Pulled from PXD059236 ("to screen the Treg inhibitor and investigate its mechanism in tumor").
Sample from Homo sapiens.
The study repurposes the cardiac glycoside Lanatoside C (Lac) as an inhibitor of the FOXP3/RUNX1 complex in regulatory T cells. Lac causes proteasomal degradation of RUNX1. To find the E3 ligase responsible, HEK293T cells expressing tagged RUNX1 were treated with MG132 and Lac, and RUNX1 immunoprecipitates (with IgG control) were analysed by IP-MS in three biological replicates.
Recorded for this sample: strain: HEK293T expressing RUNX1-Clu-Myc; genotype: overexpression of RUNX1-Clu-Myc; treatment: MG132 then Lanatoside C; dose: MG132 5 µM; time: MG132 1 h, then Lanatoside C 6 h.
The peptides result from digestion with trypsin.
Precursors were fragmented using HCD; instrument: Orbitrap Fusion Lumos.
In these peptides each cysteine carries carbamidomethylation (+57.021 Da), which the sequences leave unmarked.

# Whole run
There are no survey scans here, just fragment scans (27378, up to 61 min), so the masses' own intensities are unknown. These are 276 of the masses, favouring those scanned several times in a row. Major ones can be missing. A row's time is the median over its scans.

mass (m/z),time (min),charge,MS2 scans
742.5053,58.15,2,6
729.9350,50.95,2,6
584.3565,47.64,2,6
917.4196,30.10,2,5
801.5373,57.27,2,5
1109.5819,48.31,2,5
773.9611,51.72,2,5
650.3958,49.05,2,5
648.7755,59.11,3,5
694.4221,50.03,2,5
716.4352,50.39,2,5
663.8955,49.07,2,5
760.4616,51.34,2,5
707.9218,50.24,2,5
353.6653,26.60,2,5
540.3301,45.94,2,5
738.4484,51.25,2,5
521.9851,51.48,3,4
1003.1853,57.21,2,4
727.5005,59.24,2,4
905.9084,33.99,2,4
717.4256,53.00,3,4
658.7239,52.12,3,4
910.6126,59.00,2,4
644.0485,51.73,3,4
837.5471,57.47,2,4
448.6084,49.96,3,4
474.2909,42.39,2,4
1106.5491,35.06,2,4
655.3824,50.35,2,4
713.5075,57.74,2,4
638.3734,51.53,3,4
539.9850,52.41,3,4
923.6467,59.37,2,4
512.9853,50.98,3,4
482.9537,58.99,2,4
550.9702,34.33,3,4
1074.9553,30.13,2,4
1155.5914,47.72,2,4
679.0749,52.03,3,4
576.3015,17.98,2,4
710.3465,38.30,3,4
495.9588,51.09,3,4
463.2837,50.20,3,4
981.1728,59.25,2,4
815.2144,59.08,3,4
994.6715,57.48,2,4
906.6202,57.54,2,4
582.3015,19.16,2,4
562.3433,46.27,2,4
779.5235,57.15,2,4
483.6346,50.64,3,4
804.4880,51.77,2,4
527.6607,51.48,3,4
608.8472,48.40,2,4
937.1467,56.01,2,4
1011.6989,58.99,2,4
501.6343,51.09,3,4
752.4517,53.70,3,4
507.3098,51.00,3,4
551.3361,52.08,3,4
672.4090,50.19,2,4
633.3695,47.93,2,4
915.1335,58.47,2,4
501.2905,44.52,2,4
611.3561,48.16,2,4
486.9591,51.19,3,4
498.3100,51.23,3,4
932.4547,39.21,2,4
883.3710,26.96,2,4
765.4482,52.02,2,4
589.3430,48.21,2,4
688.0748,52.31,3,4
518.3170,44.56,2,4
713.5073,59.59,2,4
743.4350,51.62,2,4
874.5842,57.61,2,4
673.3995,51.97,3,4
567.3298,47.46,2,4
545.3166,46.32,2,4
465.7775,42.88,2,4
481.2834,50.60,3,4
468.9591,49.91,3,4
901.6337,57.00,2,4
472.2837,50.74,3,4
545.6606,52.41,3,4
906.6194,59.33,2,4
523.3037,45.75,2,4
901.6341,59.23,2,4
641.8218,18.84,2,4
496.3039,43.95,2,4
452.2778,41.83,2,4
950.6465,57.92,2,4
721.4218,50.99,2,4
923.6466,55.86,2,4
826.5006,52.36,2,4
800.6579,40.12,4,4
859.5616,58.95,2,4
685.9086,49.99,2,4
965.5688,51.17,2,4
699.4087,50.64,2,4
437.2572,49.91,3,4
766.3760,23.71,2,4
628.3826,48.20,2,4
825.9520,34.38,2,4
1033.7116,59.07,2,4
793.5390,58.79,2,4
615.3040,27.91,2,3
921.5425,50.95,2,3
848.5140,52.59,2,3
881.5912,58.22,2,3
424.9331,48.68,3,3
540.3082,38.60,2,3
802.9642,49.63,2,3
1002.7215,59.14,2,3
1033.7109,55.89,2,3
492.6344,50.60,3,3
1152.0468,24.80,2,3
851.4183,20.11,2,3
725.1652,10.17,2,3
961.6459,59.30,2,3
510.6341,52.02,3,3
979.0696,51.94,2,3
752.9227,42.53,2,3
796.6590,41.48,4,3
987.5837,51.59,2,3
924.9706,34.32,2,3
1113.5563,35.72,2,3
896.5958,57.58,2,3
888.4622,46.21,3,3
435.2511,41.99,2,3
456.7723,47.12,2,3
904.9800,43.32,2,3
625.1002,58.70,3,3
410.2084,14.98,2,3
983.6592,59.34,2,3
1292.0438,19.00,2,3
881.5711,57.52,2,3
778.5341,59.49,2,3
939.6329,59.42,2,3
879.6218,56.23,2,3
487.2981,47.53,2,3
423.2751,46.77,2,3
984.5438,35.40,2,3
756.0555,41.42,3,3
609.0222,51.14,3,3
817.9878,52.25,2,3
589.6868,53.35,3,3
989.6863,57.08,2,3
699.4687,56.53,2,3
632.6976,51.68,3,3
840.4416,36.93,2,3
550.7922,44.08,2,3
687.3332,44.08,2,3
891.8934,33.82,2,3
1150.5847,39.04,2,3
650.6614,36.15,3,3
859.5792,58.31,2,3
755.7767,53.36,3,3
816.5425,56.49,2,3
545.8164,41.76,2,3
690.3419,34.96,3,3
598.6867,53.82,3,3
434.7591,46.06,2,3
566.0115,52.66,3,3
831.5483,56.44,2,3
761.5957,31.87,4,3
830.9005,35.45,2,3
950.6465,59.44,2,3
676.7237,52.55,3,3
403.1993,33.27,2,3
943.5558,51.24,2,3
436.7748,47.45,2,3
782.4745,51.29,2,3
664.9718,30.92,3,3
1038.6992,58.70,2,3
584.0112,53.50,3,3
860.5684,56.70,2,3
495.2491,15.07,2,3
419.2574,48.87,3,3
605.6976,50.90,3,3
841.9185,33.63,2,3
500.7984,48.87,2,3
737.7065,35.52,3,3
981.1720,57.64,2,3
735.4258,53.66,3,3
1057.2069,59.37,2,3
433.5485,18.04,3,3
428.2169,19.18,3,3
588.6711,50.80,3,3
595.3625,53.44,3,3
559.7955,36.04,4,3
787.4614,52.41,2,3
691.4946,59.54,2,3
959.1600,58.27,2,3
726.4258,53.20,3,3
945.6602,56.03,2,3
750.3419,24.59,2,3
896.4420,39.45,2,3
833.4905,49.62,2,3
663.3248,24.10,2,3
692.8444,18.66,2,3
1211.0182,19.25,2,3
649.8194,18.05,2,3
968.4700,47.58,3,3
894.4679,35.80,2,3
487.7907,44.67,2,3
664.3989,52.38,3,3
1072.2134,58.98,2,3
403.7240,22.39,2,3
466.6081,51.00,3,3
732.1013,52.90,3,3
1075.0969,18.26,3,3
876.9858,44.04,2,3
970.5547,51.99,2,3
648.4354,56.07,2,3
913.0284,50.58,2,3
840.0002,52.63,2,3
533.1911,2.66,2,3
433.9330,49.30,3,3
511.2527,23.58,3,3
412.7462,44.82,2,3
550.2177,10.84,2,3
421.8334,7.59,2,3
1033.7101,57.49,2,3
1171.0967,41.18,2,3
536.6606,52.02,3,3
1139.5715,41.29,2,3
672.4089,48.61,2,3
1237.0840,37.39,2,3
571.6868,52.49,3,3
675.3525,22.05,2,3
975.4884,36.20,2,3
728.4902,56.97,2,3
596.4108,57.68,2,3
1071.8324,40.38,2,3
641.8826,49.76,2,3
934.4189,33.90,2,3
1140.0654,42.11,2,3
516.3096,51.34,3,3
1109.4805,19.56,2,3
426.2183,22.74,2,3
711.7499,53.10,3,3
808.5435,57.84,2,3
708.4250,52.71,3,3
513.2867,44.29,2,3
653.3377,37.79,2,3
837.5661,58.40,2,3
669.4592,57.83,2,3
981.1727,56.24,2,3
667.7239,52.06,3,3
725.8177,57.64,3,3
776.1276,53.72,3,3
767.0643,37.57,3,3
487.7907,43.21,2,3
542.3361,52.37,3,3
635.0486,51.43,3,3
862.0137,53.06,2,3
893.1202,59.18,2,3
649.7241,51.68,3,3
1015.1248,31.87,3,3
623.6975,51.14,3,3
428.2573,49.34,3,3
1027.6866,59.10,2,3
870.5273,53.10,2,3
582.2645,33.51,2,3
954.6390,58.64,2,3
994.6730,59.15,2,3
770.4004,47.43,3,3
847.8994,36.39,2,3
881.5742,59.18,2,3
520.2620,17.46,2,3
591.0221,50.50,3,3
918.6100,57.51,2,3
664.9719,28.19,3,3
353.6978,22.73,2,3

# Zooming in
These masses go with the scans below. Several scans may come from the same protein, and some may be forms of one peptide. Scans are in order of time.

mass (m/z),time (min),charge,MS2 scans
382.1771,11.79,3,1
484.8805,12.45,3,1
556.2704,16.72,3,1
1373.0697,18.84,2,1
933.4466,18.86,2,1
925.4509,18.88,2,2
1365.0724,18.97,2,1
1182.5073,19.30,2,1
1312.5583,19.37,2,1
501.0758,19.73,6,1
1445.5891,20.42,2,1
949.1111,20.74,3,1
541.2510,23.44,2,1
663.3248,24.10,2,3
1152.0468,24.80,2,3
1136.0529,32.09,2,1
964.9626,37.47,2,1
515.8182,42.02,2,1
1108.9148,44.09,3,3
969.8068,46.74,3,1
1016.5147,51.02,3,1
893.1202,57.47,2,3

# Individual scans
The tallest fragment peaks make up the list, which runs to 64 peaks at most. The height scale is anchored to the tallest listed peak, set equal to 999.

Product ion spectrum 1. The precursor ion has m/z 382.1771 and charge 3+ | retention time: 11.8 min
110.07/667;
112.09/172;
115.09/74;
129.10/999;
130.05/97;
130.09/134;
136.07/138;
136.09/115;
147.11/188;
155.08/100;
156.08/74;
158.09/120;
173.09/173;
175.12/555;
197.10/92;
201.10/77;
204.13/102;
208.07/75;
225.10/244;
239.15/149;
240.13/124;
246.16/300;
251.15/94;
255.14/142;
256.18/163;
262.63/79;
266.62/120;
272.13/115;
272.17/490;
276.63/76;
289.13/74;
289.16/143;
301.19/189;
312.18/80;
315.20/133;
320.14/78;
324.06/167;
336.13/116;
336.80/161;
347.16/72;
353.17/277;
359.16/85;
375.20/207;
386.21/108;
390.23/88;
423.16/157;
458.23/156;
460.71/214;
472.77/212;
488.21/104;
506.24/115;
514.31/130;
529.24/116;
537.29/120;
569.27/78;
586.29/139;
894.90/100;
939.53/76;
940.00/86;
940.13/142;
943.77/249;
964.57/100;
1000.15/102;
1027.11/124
Assignments: y1 175.12, y2 246.16, y3 375.20, y4 506.24, y7^2 460.71, y8^2 529.24, y8^3 353.17, b2 225.10, b5^2 320.14, y1-NH3 158.09, a2 197.10, imm H 110.07, imm R-NH3 112.09
Call: SHREEMEAR (secure, 99%)

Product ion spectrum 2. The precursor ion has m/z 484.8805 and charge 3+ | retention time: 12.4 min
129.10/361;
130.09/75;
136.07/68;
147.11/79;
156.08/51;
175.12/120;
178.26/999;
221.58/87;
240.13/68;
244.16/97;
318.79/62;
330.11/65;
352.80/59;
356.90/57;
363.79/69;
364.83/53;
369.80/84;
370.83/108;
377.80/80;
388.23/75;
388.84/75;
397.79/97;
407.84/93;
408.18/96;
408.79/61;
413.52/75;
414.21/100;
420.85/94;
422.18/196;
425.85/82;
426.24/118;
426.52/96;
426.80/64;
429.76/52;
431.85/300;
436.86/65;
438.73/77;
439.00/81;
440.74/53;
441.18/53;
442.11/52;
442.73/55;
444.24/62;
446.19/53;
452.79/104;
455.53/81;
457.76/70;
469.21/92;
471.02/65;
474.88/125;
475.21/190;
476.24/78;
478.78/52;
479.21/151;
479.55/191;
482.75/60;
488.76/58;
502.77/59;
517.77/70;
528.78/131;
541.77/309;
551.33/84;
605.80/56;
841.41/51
Assignments: no ion series assigned
Call: no peptide assigned

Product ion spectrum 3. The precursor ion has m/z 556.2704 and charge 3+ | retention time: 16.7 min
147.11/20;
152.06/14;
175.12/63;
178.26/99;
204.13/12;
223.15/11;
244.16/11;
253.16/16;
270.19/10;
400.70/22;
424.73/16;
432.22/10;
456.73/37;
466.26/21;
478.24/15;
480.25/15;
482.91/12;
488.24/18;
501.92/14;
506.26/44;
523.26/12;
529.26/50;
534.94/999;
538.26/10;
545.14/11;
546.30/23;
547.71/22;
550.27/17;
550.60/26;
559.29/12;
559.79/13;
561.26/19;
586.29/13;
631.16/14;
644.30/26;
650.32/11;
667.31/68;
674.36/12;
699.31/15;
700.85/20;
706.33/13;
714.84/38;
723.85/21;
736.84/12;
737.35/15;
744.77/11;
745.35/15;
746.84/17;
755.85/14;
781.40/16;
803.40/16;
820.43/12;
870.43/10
Assignments: y1 175.12, y3 432.22, y4 561.26, y10^2 699.31, b2 270.19, b4 546.30, b5 674.36, b6 803.40, b7^2 480.25, b11^2 746.84, y5-CH4SO 644.30, y10-CH4SO^2 667.31, b2-NH3 253.16, precursor-CH4SO^3 534.94, precursor-H2O^3 550.27, precursor-NH3^3 550.60
Call: LRFEQERM[+15.9949]EQER (probable, 90%)

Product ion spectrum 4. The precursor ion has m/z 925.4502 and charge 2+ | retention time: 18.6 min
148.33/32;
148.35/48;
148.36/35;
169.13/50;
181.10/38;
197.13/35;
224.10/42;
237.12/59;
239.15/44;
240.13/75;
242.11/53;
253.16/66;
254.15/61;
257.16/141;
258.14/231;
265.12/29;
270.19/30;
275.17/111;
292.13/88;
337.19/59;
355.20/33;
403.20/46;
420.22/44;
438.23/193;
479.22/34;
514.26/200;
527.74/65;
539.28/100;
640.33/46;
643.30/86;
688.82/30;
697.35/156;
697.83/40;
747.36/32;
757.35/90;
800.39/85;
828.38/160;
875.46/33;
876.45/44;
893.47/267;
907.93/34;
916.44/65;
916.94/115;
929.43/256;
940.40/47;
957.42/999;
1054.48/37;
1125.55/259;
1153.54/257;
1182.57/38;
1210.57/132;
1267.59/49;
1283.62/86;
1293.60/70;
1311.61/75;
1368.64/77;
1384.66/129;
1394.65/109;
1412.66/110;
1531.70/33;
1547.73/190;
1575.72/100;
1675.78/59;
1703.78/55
Assignments: y2 275.17, y3 438.23, y4 539.28, y5 640.33, y6 697.35, y8 893.47, b2 270.19, b4 514.26, b5 643.30, b6 757.35, b7 828.38, b8 957.42, b8^2 479.22, b9 1054.48, b9^2 527.74, b10 1153.54, b11 1210.57, b12 1311.61, b13 1412.66, b14 1575.72, b15 1703.78, y2-H2O 257.16, y2-NH3 258.14, y3-H2O 420.22, y8-H2O 875.46, y8-NH3 876.45, b2-NH3 253.16, b8-NH3 940.40, b12-H2O 1293.60, b13-H2O 1394.65, b13-H2O^2 697.83, a7 800.39, a8 929.43, a10 1125.55, a11 1182.57, a12 1283.62, a13 1384.66, a14 1547.73, a15 1675.78, precursor-H2O^2 916.44, precursor-NH3^2 916.94, internal PV-CO 169.13, internal PV 197.13, internal TY-CO 237.12, internal PVG 254.15, internal TY 265.12, internal YQ 292.13, internal PVGT 355.20
Call: LREDENAEPVGTTYQK (secure, 99%)

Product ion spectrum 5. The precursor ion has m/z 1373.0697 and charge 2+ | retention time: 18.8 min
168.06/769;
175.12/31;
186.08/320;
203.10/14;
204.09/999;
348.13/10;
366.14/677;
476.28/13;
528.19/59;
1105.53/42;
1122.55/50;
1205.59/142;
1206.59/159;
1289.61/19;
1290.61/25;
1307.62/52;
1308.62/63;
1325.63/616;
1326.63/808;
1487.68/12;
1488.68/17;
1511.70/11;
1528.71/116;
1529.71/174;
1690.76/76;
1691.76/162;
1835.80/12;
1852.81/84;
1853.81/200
Assignments: y1 175.12, y4 476.28, HexNAc-2H2O oxonium 168.06, HexNAc-H2O oxonium 186.08, HexNAc oxonium 204.09, HexHexNAc oxonium 366.14, Hex2HexNAc oxonium 528.19, Y0 1122.55, Y1 1325.63, Y2 1528.71, Y3 1690.76, Y4 1852.81, Y1+i 1326.63, Y2+i 1529.71
Call: EQQFN[+1622.5816]STIR (probable, 90%)

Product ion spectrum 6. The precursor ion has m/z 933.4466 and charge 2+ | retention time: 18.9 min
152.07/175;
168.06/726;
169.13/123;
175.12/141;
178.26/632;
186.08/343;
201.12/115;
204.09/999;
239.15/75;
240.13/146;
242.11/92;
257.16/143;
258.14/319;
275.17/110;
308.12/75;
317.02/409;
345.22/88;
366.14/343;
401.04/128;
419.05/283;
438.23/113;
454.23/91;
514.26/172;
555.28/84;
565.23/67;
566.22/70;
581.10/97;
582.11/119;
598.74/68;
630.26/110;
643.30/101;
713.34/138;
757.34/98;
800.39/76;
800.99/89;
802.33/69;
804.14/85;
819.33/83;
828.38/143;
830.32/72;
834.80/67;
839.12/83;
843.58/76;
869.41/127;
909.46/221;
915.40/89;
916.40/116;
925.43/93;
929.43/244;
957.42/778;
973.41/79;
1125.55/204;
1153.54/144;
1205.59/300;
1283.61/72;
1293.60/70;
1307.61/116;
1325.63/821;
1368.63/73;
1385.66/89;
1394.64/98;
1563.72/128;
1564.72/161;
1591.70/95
Assignments: no ion series assigned
Call: no confident match

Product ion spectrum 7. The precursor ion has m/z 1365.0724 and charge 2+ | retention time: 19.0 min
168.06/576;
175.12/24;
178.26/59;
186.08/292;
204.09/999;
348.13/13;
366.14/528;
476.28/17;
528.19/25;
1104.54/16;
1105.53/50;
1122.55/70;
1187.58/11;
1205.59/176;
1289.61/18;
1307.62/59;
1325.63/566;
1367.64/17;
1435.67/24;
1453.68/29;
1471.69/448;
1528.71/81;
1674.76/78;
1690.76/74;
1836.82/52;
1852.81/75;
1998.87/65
Assignments: y1 175.12, y4 476.28, HexNAc-2H2O oxonium 168.06, HexNAc-H2O oxonium 186.08, HexNAc oxonium 204.09, HexHexNAc oxonium 366.14, Hex2HexNAc oxonium 528.19, Y0 1122.55, Y1 1325.63, Y1+Fuc 1471.69, Y2 1528.71, Y2+Fuc 1674.76, Y3 1690.76, Y4 1852.81
Call: EQQFN[+1606.5867]STIR (probable, 90%)

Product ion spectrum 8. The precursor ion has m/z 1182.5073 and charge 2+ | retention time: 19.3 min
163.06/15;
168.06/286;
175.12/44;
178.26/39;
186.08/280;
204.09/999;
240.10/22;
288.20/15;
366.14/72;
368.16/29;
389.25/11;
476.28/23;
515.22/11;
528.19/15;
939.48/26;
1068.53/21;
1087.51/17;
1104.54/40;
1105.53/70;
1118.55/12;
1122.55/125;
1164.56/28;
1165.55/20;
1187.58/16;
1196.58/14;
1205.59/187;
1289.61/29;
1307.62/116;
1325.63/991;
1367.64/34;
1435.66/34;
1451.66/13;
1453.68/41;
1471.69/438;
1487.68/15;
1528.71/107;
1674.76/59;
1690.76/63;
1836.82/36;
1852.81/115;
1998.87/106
Assignments: y1 175.12, y2 288.20, y3 389.25, y4 476.28, b2-H2O 240.10, b3-H2O 368.16, b4-H2O 515.22, HexNAc-2H2O oxonium 168.06, HexNAc-H2O oxonium 186.08, HexNAc oxonium 204.09, HexHexNAc oxonium 366.14, Hex2HexNAc oxonium 528.19, Y0 1122.55, Y1 1325.63, Y1+Fuc 1471.69, Y2 1528.71, Y2+Fuc 1674.76, Y3 1690.76, Y4 1852.81
Call: EQQFN[+1241.4545]STIR (probable, 90%)

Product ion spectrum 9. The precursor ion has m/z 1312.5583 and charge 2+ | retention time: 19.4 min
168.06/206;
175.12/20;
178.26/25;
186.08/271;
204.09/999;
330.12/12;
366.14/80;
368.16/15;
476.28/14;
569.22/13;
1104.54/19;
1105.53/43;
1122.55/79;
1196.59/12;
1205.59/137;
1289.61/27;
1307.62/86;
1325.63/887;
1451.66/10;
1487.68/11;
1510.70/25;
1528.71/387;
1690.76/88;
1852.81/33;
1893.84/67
Assignments: y1 175.12, y4 476.28, b3-H2O 368.16, HexNAc-2H2O oxonium 168.06, HexNAc-H2O oxonium 186.08, HexNAc oxonium 204.09, HexHexNAc oxonium 366.14, Y0 1122.55, Y1 1325.63, Y2 1528.71, Y3 1690.76, Y4 1852.81
Call: EQQFN[+1501.5553]STIR (probable, 90%)

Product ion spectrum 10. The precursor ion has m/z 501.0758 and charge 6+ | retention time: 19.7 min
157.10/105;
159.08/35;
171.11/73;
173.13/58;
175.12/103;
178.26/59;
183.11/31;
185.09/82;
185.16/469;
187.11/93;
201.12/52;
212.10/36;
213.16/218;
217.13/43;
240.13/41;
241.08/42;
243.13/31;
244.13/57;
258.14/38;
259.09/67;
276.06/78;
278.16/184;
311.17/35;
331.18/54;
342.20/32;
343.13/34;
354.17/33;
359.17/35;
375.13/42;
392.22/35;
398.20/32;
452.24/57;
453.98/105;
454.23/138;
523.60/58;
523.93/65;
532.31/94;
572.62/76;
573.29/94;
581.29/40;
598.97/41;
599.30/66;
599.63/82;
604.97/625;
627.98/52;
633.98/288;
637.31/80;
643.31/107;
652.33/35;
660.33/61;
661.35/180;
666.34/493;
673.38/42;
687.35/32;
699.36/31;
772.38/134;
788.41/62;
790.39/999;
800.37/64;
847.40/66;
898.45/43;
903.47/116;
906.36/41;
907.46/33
Assignments: y1 175.12, y4^2 278.16, y10^2 581.29, y13^3 523.60, y14^3 572.62, y15^3 604.97, y16^3 633.98, y17^3 666.34, y18^3 699.36, b2 171.11, b3 258.14, b10 906.36, y5-H2O 652.33, y15-NH3^2 898.45, b3-H2O 240.13, b4-H2O 311.17, b5-H2O 398.20, internal PFN 359.17, internal CDV 375.13, y13^3+i 523.93
Call: VASASAGSCDVPSPFNHRPGSHLDSHRR (probable, 90%)

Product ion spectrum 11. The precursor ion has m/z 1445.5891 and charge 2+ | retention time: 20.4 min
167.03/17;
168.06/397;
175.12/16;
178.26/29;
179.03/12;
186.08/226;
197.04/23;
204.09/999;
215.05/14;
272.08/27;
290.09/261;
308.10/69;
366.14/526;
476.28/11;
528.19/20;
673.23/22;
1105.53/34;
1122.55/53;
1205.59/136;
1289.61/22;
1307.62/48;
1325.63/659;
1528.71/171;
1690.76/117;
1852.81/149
Assignments: y1 175.12, y4 476.28, HexNAc-2H2O oxonium 168.06, HexNAc-H2O oxonium 186.08, HexNAc oxonium 204.09, NeuGc-H2O oxonium 290.09, NeuGc oxonium 308.10, HexHexNAc oxonium 366.14, Hex2HexNAc oxonium 528.19, Y0 1122.55, Y1 1325.63, Y2 1528.71, Y3 1690.76, Y4 1852.81
Call: EQQFN[+1767.6191]STIR (probable, 90%)

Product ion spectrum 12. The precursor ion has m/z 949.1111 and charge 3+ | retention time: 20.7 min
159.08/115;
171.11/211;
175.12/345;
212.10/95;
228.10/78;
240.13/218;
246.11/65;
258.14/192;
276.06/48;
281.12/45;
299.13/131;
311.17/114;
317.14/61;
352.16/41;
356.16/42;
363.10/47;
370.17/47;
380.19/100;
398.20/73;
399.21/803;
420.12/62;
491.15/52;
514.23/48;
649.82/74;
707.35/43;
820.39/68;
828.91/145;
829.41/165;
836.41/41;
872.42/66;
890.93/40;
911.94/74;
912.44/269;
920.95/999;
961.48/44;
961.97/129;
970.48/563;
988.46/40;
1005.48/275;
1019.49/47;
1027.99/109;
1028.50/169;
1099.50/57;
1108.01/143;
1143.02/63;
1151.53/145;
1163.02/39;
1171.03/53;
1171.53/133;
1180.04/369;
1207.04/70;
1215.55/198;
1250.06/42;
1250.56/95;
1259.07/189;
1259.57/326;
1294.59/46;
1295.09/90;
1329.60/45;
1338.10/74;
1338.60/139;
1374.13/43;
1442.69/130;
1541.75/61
Against scan 10, the neutral mass is about 156.10 Da lighter. Recurring here: scan 10's b2, b3 and y1.
Assignments: y1 175.12, y3 399.21, y4 514.23, y9 1005.48, y11^2 649.82, y14^2 828.91, y15^2 872.42, y16^2 920.95, y17^2 970.48, y18^2 1027.99, y19^2 1108.01, y20^2 1151.53, y21^2 1180.04, y22^2 1215.55, y23^2 1259.07, y24^2 1294.59, y25^2 1338.10, b2 171.11, b3 258.14, y9-NH3 988.46, y13-H2O 1541.75, y14-NH3^2 820.39, y16-H2O^2 911.94, y16-NH3^2 912.44, y17-H2O^2 961.48, y17-NH3^2 961.97, y18-NH3^2 1019.49, y19-NH3^2 1099.50, y20-NH3^2 1143.02, y21-H2O^2 1171.03, y22-NH3^2 1207.04, y23-H2O^2 1250.06, y23-NH3^2 1250.56, y25-NH3^2 1329.60, b3-H2O 240.13, b4-H2O 311.17, b5-H2O 398.20, internal AS 159.08, internal SAS-H2O 228.10, internal SAS 246.11, internal CD 276.06, internal ASAS 317.14, internal SCD 363.10, internal GSCD 420.12, y14^2+i 829.41, y18^2+i 1028.50, y21-H2O^2+i 1171.53, y23^2+i 1259.57, y24^2+i 1295.09, y25^2+i 1338.60
Call: VASASAGSCDVPSPFNHRPGSHLDSHR (secure, 99%)

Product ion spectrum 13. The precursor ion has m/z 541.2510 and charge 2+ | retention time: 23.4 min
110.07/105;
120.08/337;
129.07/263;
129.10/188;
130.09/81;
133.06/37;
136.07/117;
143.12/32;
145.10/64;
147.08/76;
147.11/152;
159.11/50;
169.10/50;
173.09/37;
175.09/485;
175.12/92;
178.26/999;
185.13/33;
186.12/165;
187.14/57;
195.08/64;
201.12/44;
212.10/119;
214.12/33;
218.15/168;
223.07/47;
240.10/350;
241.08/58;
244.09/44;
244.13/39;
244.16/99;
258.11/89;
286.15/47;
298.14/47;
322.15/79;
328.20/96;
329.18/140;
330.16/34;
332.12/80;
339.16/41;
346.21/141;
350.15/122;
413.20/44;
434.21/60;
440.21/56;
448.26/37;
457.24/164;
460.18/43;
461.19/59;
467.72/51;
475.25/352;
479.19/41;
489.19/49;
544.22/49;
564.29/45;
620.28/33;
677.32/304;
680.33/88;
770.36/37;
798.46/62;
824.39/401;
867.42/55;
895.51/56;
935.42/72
Assignments: y1 147.11, y2 218.15, y3 346.21, y4 475.25, y5 677.32, y5^2 339.16, y6 824.39, b2 258.11, y1-H2O 129.10, y1-NH3 130.09, y2-NH3 201.12, y3-H2O 328.20, y3-NH3 329.18, y4-H2O 457.24, y5-H2O^2 330.16, y7-NH3 935.42, y7-H2O^2 467.72, b2-H2O 240.10, b2-NH3 241.08, internal W[+15.9949]EQ 460.18, internal FW[+15.9949]E 479.19, imm F 120.08
Call: EQFW[+15.9949]EQAK (probable, 90%)

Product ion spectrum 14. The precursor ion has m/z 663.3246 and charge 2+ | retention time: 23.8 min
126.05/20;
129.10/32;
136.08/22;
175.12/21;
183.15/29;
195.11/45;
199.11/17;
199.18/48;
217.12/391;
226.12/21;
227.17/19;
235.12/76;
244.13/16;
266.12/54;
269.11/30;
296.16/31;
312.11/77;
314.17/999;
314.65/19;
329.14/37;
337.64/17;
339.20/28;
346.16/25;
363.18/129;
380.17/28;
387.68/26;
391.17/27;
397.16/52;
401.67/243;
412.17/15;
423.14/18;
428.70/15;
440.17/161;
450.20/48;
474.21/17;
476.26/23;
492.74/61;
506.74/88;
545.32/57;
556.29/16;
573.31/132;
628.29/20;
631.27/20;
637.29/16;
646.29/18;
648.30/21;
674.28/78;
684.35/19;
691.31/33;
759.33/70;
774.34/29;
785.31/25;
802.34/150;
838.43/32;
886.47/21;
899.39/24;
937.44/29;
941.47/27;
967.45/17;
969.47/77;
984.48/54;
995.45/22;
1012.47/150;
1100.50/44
Assignments: no ion series assigned
Call: no confident match

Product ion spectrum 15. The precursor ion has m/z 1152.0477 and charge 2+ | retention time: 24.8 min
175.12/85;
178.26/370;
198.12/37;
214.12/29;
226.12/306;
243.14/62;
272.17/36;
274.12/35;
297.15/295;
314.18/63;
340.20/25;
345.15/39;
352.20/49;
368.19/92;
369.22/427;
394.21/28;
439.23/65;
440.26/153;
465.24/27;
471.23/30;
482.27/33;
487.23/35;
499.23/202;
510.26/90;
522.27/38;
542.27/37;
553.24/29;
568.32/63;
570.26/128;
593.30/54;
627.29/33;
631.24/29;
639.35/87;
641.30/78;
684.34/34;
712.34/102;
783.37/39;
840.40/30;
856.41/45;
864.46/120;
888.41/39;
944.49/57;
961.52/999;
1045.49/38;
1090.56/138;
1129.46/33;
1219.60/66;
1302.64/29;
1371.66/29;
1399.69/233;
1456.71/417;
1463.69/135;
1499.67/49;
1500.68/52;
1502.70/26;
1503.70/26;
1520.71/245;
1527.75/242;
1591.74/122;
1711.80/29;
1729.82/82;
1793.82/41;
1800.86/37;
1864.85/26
Assignments: y1 175.12, y2 272.17, y3 369.22, y4 440.26, y5 568.32, y6 639.35, y8 864.46, y9 961.52, y10 1090.56, y11 1219.60, y13 1463.69, y14 1520.71, y15 1591.74, y16 1793.82, y17 1864.85, y19^2 1045.49, b3 214.12, b5 439.23, b6 510.26, b7 712.34, b8 783.37, b9 840.40, y3-NH3 352.20, y9-NH3 944.49, y12-CH4SO 1302.64, y13-CH4SO 1399.69, y14-CH4SO 1456.71, y14-H2O 1502.70, y15-CH4SO 1527.75, y16-CH4SO 1729.82, y16-H2O^2 888.41, y17-CH4SO 1800.86, a6 482.27, a7 684.34, internal PQ-CO 198.12, internal PQ 226.12, internal AW[+15.9949] 274.12, internal APQ 297.15, internal AW[+15.9949]A 345.15, internal AAPQ 368.19, internal PPQA 394.21, internal PQAW[+15.9949] 499.23, internal PPQAQ 522.27, internal PQAW[+15.9949]A 570.26, internal PPQAQA 593.30, internal PQAW[+15.9949]AG 627.29, y14-H2O+i 1503.70
Call: AAAPQAW[+15.9949]AGPM[+15.9949]EEPPQAQAPPR (probable, 90%)

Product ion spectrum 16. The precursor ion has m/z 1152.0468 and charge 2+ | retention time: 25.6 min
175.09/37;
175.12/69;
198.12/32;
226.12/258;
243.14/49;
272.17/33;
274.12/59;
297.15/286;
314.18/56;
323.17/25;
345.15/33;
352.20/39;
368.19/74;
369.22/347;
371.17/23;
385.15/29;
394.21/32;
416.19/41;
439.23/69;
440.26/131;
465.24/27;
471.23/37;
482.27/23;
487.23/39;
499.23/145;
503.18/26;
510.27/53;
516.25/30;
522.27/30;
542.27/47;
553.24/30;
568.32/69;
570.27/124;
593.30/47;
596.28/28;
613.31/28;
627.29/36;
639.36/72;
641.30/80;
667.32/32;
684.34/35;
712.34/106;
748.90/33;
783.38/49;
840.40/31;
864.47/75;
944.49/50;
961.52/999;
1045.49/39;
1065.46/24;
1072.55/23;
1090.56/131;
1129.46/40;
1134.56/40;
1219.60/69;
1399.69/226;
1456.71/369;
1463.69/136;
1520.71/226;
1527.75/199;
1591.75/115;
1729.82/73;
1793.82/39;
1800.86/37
Same precursor as scan 15. The peaks in common include scan 15's y9, y10, y11, y13, y14, y15, y16 and y19^2.
Assignments: y1 175.12, y2 272.17, y3 369.22, y4 440.26, y5 568.32, y6 639.36, y8 864.47, y9 961.52, y10 1090.56, y11 1219.60, y13 1463.69, y14 1520.71, y15 1591.75, y16 1793.82, y19^2 1045.49, b5 439.23, b6 510.27, b7 712.34, b8 783.38, b9 840.40, y3-NH3 352.20, y9-NH3 944.49, y10-H2O 1072.55, y13-CH4SO 1399.69, y14-CH4SO 1456.71, y15-CH4SO 1527.75, y16-CH4SO 1729.82, y17-CH4SO 1800.86, a6 482.27, a7 684.34, internal PQ-CO 198.12, internal PQ 226.12, internal AW[+15.9949] 274.12, internal APQ 297.15, internal PPQ 323.17, internal AW[+15.9949]A 345.15, internal AAPQ 368.19, internal PPQA 394.21, internal PQAW[+15.9949] 499.23, internal PM[+15.9949]EE 503.18, internal PPQAQ 522.27, internal PQAW[+15.9949]A 570.27, internal PPQAQA 593.30, internal PQAW[+15.9949]AG 627.29
Call: AAAPQAW[+15.9949]AGPM[+15.9949]EEPPQAQAPPR (probable, 85%) or other (outside chance, 15%)

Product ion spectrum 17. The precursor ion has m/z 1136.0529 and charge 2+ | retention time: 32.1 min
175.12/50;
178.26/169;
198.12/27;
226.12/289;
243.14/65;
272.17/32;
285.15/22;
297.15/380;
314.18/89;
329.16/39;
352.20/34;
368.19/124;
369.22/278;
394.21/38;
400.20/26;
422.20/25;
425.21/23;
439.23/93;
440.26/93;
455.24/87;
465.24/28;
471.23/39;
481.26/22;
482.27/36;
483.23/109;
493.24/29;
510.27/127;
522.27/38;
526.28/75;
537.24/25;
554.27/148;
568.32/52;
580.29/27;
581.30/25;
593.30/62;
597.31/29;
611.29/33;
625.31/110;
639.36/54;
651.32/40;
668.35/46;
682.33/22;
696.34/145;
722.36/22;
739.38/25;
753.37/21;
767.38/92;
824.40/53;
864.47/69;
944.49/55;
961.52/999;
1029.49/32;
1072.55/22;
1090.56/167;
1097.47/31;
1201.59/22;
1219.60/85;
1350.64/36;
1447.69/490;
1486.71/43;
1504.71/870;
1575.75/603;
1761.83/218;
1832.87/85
Against scan 16, this peptide measures about 31.99 Da lighter. Recurring here: scan 16's y3, y4, y5, y6, y8, y9, y10 and y11. Shifted by that mass, divided by the ion's charge: scan 16's y16 to 1761.83, y19^2 to 1029.49.
Assignments: y1 175.12, y2 272.17, y3 369.22, y4 440.26, y5 568.32, y6 639.36, y8 864.47, y9 961.52, y10 1090.56, y11 1219.60, y12 1350.64, y13 1447.69, y15 1575.75, y16 1761.83, y17 1832.87, y19^2 1029.49, b5 439.23, b6 510.27, b7 696.34, b8 767.38, b9 824.40, y3-NH3 352.20, y9-NH3 944.49, y10-H2O 1072.55, y11-H2O 1201.59, b5-NH3 422.20, b6-NH3 493.24, a6 482.27, a7 668.35, a8 739.38, internal PQ-CO 198.12, internal PQ 226.12, internal APQ 297.15, internal AWA 329.16, internal AAPQ 368.19, internal PPQA 394.21, internal PQAQ 425.21, internal PQAW 483.23, internal PPQAQ 522.27, internal PQAWA 554.27, internal PPQAQA 593.30, internal PQAWAG 611.29
Call: AAAPQAWAGPMEEPPQAQAPPR (secure, 99%)

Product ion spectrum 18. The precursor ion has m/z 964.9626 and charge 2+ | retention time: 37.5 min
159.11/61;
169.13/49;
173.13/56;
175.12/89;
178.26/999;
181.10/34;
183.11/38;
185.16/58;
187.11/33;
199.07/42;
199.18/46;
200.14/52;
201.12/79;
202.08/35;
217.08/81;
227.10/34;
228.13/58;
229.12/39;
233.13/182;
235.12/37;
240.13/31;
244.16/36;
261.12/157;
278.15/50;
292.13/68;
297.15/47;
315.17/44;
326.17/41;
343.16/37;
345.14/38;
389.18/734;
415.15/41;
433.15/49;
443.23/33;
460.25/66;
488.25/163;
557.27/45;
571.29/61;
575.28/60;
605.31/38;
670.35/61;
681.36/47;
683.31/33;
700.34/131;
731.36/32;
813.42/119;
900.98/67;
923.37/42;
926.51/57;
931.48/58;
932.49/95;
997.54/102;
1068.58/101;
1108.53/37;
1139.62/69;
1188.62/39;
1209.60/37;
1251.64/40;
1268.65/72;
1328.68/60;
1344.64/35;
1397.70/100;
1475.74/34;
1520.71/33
Assignments: y3 345.14, y6 700.34, y7 813.42, y8 926.51, y9 997.54, y10 1068.58, y11 1139.62, y12 1268.65, y13 1397.70, b2 217.08, b4 433.15, y6-NH3 683.31, y12-NH3 1251.64, b2-H2O 199.07, b4-H2O 415.15
Call: SESEVEEAAAIIAQRPDN (secure, 99%)

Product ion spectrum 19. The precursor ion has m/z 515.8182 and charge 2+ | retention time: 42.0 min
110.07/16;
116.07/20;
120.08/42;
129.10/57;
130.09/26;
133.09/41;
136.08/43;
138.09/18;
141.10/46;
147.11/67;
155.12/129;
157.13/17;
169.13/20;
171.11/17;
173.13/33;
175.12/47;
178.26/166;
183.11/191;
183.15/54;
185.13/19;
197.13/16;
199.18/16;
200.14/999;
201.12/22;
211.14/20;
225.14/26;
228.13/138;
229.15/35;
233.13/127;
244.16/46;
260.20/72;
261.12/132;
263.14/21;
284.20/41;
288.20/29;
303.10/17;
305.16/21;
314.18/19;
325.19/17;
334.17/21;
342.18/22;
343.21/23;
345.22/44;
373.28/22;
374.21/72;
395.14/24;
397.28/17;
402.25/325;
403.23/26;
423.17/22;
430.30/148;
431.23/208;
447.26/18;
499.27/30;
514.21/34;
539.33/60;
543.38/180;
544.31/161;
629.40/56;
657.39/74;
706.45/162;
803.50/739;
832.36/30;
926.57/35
Assignments: no ion series assigned
Call: unassigned

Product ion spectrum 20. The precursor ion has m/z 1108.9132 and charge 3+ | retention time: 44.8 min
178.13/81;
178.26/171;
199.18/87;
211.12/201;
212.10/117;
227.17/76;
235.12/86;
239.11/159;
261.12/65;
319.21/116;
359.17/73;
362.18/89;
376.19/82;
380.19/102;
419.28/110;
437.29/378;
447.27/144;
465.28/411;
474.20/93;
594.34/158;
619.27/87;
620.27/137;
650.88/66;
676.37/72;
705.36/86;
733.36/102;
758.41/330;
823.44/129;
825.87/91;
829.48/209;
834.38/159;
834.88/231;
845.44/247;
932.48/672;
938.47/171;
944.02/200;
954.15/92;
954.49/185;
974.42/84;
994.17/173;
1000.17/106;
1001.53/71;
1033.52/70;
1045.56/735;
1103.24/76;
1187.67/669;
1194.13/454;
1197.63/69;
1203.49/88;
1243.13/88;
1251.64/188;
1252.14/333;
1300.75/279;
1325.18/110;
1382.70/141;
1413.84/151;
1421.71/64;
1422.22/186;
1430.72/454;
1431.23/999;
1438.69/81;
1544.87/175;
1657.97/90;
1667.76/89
Assignments: y8 932.48, y9 1045.56, y13^2 758.41, y14-NH3^2 823.44
Call: DQQLEALQQEHLDLM[+15.9949]KQLTLTQEALQSR via the M+1 peak (outside chance, 30%) or SPRAHSCPTPLNPQLQSEELGLRAPQWVR (outside chance, 15%) or other (uncertain, 55%)

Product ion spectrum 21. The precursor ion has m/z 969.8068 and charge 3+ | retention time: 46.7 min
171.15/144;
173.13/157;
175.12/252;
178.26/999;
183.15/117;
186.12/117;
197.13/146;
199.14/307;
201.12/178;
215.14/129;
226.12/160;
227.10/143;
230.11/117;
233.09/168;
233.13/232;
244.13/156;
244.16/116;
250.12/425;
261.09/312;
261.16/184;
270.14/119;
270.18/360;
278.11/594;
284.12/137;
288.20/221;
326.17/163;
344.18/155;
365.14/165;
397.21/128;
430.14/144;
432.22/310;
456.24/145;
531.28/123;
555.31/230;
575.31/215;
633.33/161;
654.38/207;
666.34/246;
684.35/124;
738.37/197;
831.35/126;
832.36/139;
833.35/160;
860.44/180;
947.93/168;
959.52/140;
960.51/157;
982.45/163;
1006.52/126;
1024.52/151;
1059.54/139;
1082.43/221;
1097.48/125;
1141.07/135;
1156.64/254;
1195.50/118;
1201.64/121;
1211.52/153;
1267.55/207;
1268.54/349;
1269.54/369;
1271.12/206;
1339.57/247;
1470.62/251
Assignments: y1 175.12, y2 288.20, y5 575.31, y6 738.37, y11 1267.55, b2 199.14, b3 270.18, b6 555.31, b7 654.38, b11 1024.52, b11-H2O 1006.52, a2 171.15
Call: VVALGDVPDGTVVTVM[+15.9949]AGNDENYSAELR (probable, 90%)

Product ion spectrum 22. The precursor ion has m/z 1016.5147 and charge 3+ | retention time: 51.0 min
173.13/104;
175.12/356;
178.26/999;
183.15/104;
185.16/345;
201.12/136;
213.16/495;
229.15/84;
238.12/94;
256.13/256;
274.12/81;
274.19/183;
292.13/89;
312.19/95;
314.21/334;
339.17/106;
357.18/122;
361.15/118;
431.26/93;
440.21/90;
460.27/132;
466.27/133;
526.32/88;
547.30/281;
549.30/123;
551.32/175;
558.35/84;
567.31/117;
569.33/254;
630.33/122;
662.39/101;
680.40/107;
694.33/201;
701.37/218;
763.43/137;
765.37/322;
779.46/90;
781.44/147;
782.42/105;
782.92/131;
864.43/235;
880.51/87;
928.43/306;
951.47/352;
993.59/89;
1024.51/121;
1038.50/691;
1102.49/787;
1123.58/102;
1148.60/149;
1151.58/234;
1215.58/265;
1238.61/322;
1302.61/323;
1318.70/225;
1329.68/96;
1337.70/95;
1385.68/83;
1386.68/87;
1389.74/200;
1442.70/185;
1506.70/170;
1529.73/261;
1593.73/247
Assignments: y1 175.12, y2 274.19, y3 460.27, b2 213.16, b3 314.21, b8 779.46, b9 880.51, b10 993.59, b13-H2O 1337.70, a2 185.16
Call: LVTPTPGLTLTCTVSGFSLSSYDMGWVR via the M+2 peak (favoured, 75%) or other (outside chance, 25%)

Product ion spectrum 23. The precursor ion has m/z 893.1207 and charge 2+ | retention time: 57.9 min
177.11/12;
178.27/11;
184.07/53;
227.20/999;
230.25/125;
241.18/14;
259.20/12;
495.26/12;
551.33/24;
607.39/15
Assignments: no ion series assigned
Call: unidentified

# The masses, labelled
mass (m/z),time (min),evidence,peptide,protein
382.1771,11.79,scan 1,SHREEMEAR,a variant or close relative of CBFB
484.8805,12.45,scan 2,unknown,-
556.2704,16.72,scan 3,LRFEQERM[+15.9949]EQER,DBN1
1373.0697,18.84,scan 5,EQQFN[+1622.5816]STIR,-
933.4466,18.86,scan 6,unknown,-
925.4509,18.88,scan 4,LREDENAEPVGTTYQK,DBN1
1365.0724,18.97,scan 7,EQQFN[+1606.5867]STIR,-
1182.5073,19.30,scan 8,EQQFN[+1241.4545]STIR,-
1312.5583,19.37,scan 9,EQQFN[+1501.5553]STIR,-
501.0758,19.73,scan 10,VASASAGSCDVPSPFNHRPGSHLDSHRR,DBN1
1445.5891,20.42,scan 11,EQQFN[+1767.6191]STIR,-
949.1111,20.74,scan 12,VASASAGSCDVPSPFNHRPGSHLDSHR,DBN1
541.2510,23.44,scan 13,EQFW[+15.9949]EQAK,DBN1
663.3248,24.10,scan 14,unknown,-
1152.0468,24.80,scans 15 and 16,AAAPQAW[+15.9949]AGPM[+15.9949]EEPPQAQAPPR,DBN1
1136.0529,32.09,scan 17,AAAPQAWAGPMEEPPQAQAPPR,DBN1
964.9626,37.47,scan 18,SESEVEEAAAIIAQRPDN,DBN1
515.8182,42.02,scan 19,unknown,-
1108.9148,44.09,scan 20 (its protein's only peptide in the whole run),DQQLEALQQEHLDLM[+15.9949]KQLTLTQEALQSR via the M+1 peak (only a guess),"GOLGA3, if the peptide is right (rests on one peptide)"
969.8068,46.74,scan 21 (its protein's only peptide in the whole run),VVALGDVPDGTVVTVM[+15.9949]AGNDENYSAELR,RUNX3 (rests on one peptide)
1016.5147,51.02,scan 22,LVTPTPGLTLTCTVSGFSLSSYDMGWVR via the M+2 peak (uncertain),-
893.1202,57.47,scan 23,"likely a PEG-type polymer or detergent, in a series 44.026 Da apart in neutral mass",-

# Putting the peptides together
- Scans 3, 4, 10, 12, 13, 15, 16, 17 and 18: 7 peptides of Drebrin (DBN1, Q16643). These scans cover residues 150-165, 178-185, 204-215, 272-289, 300-327 and 391-412 of its 649 residues.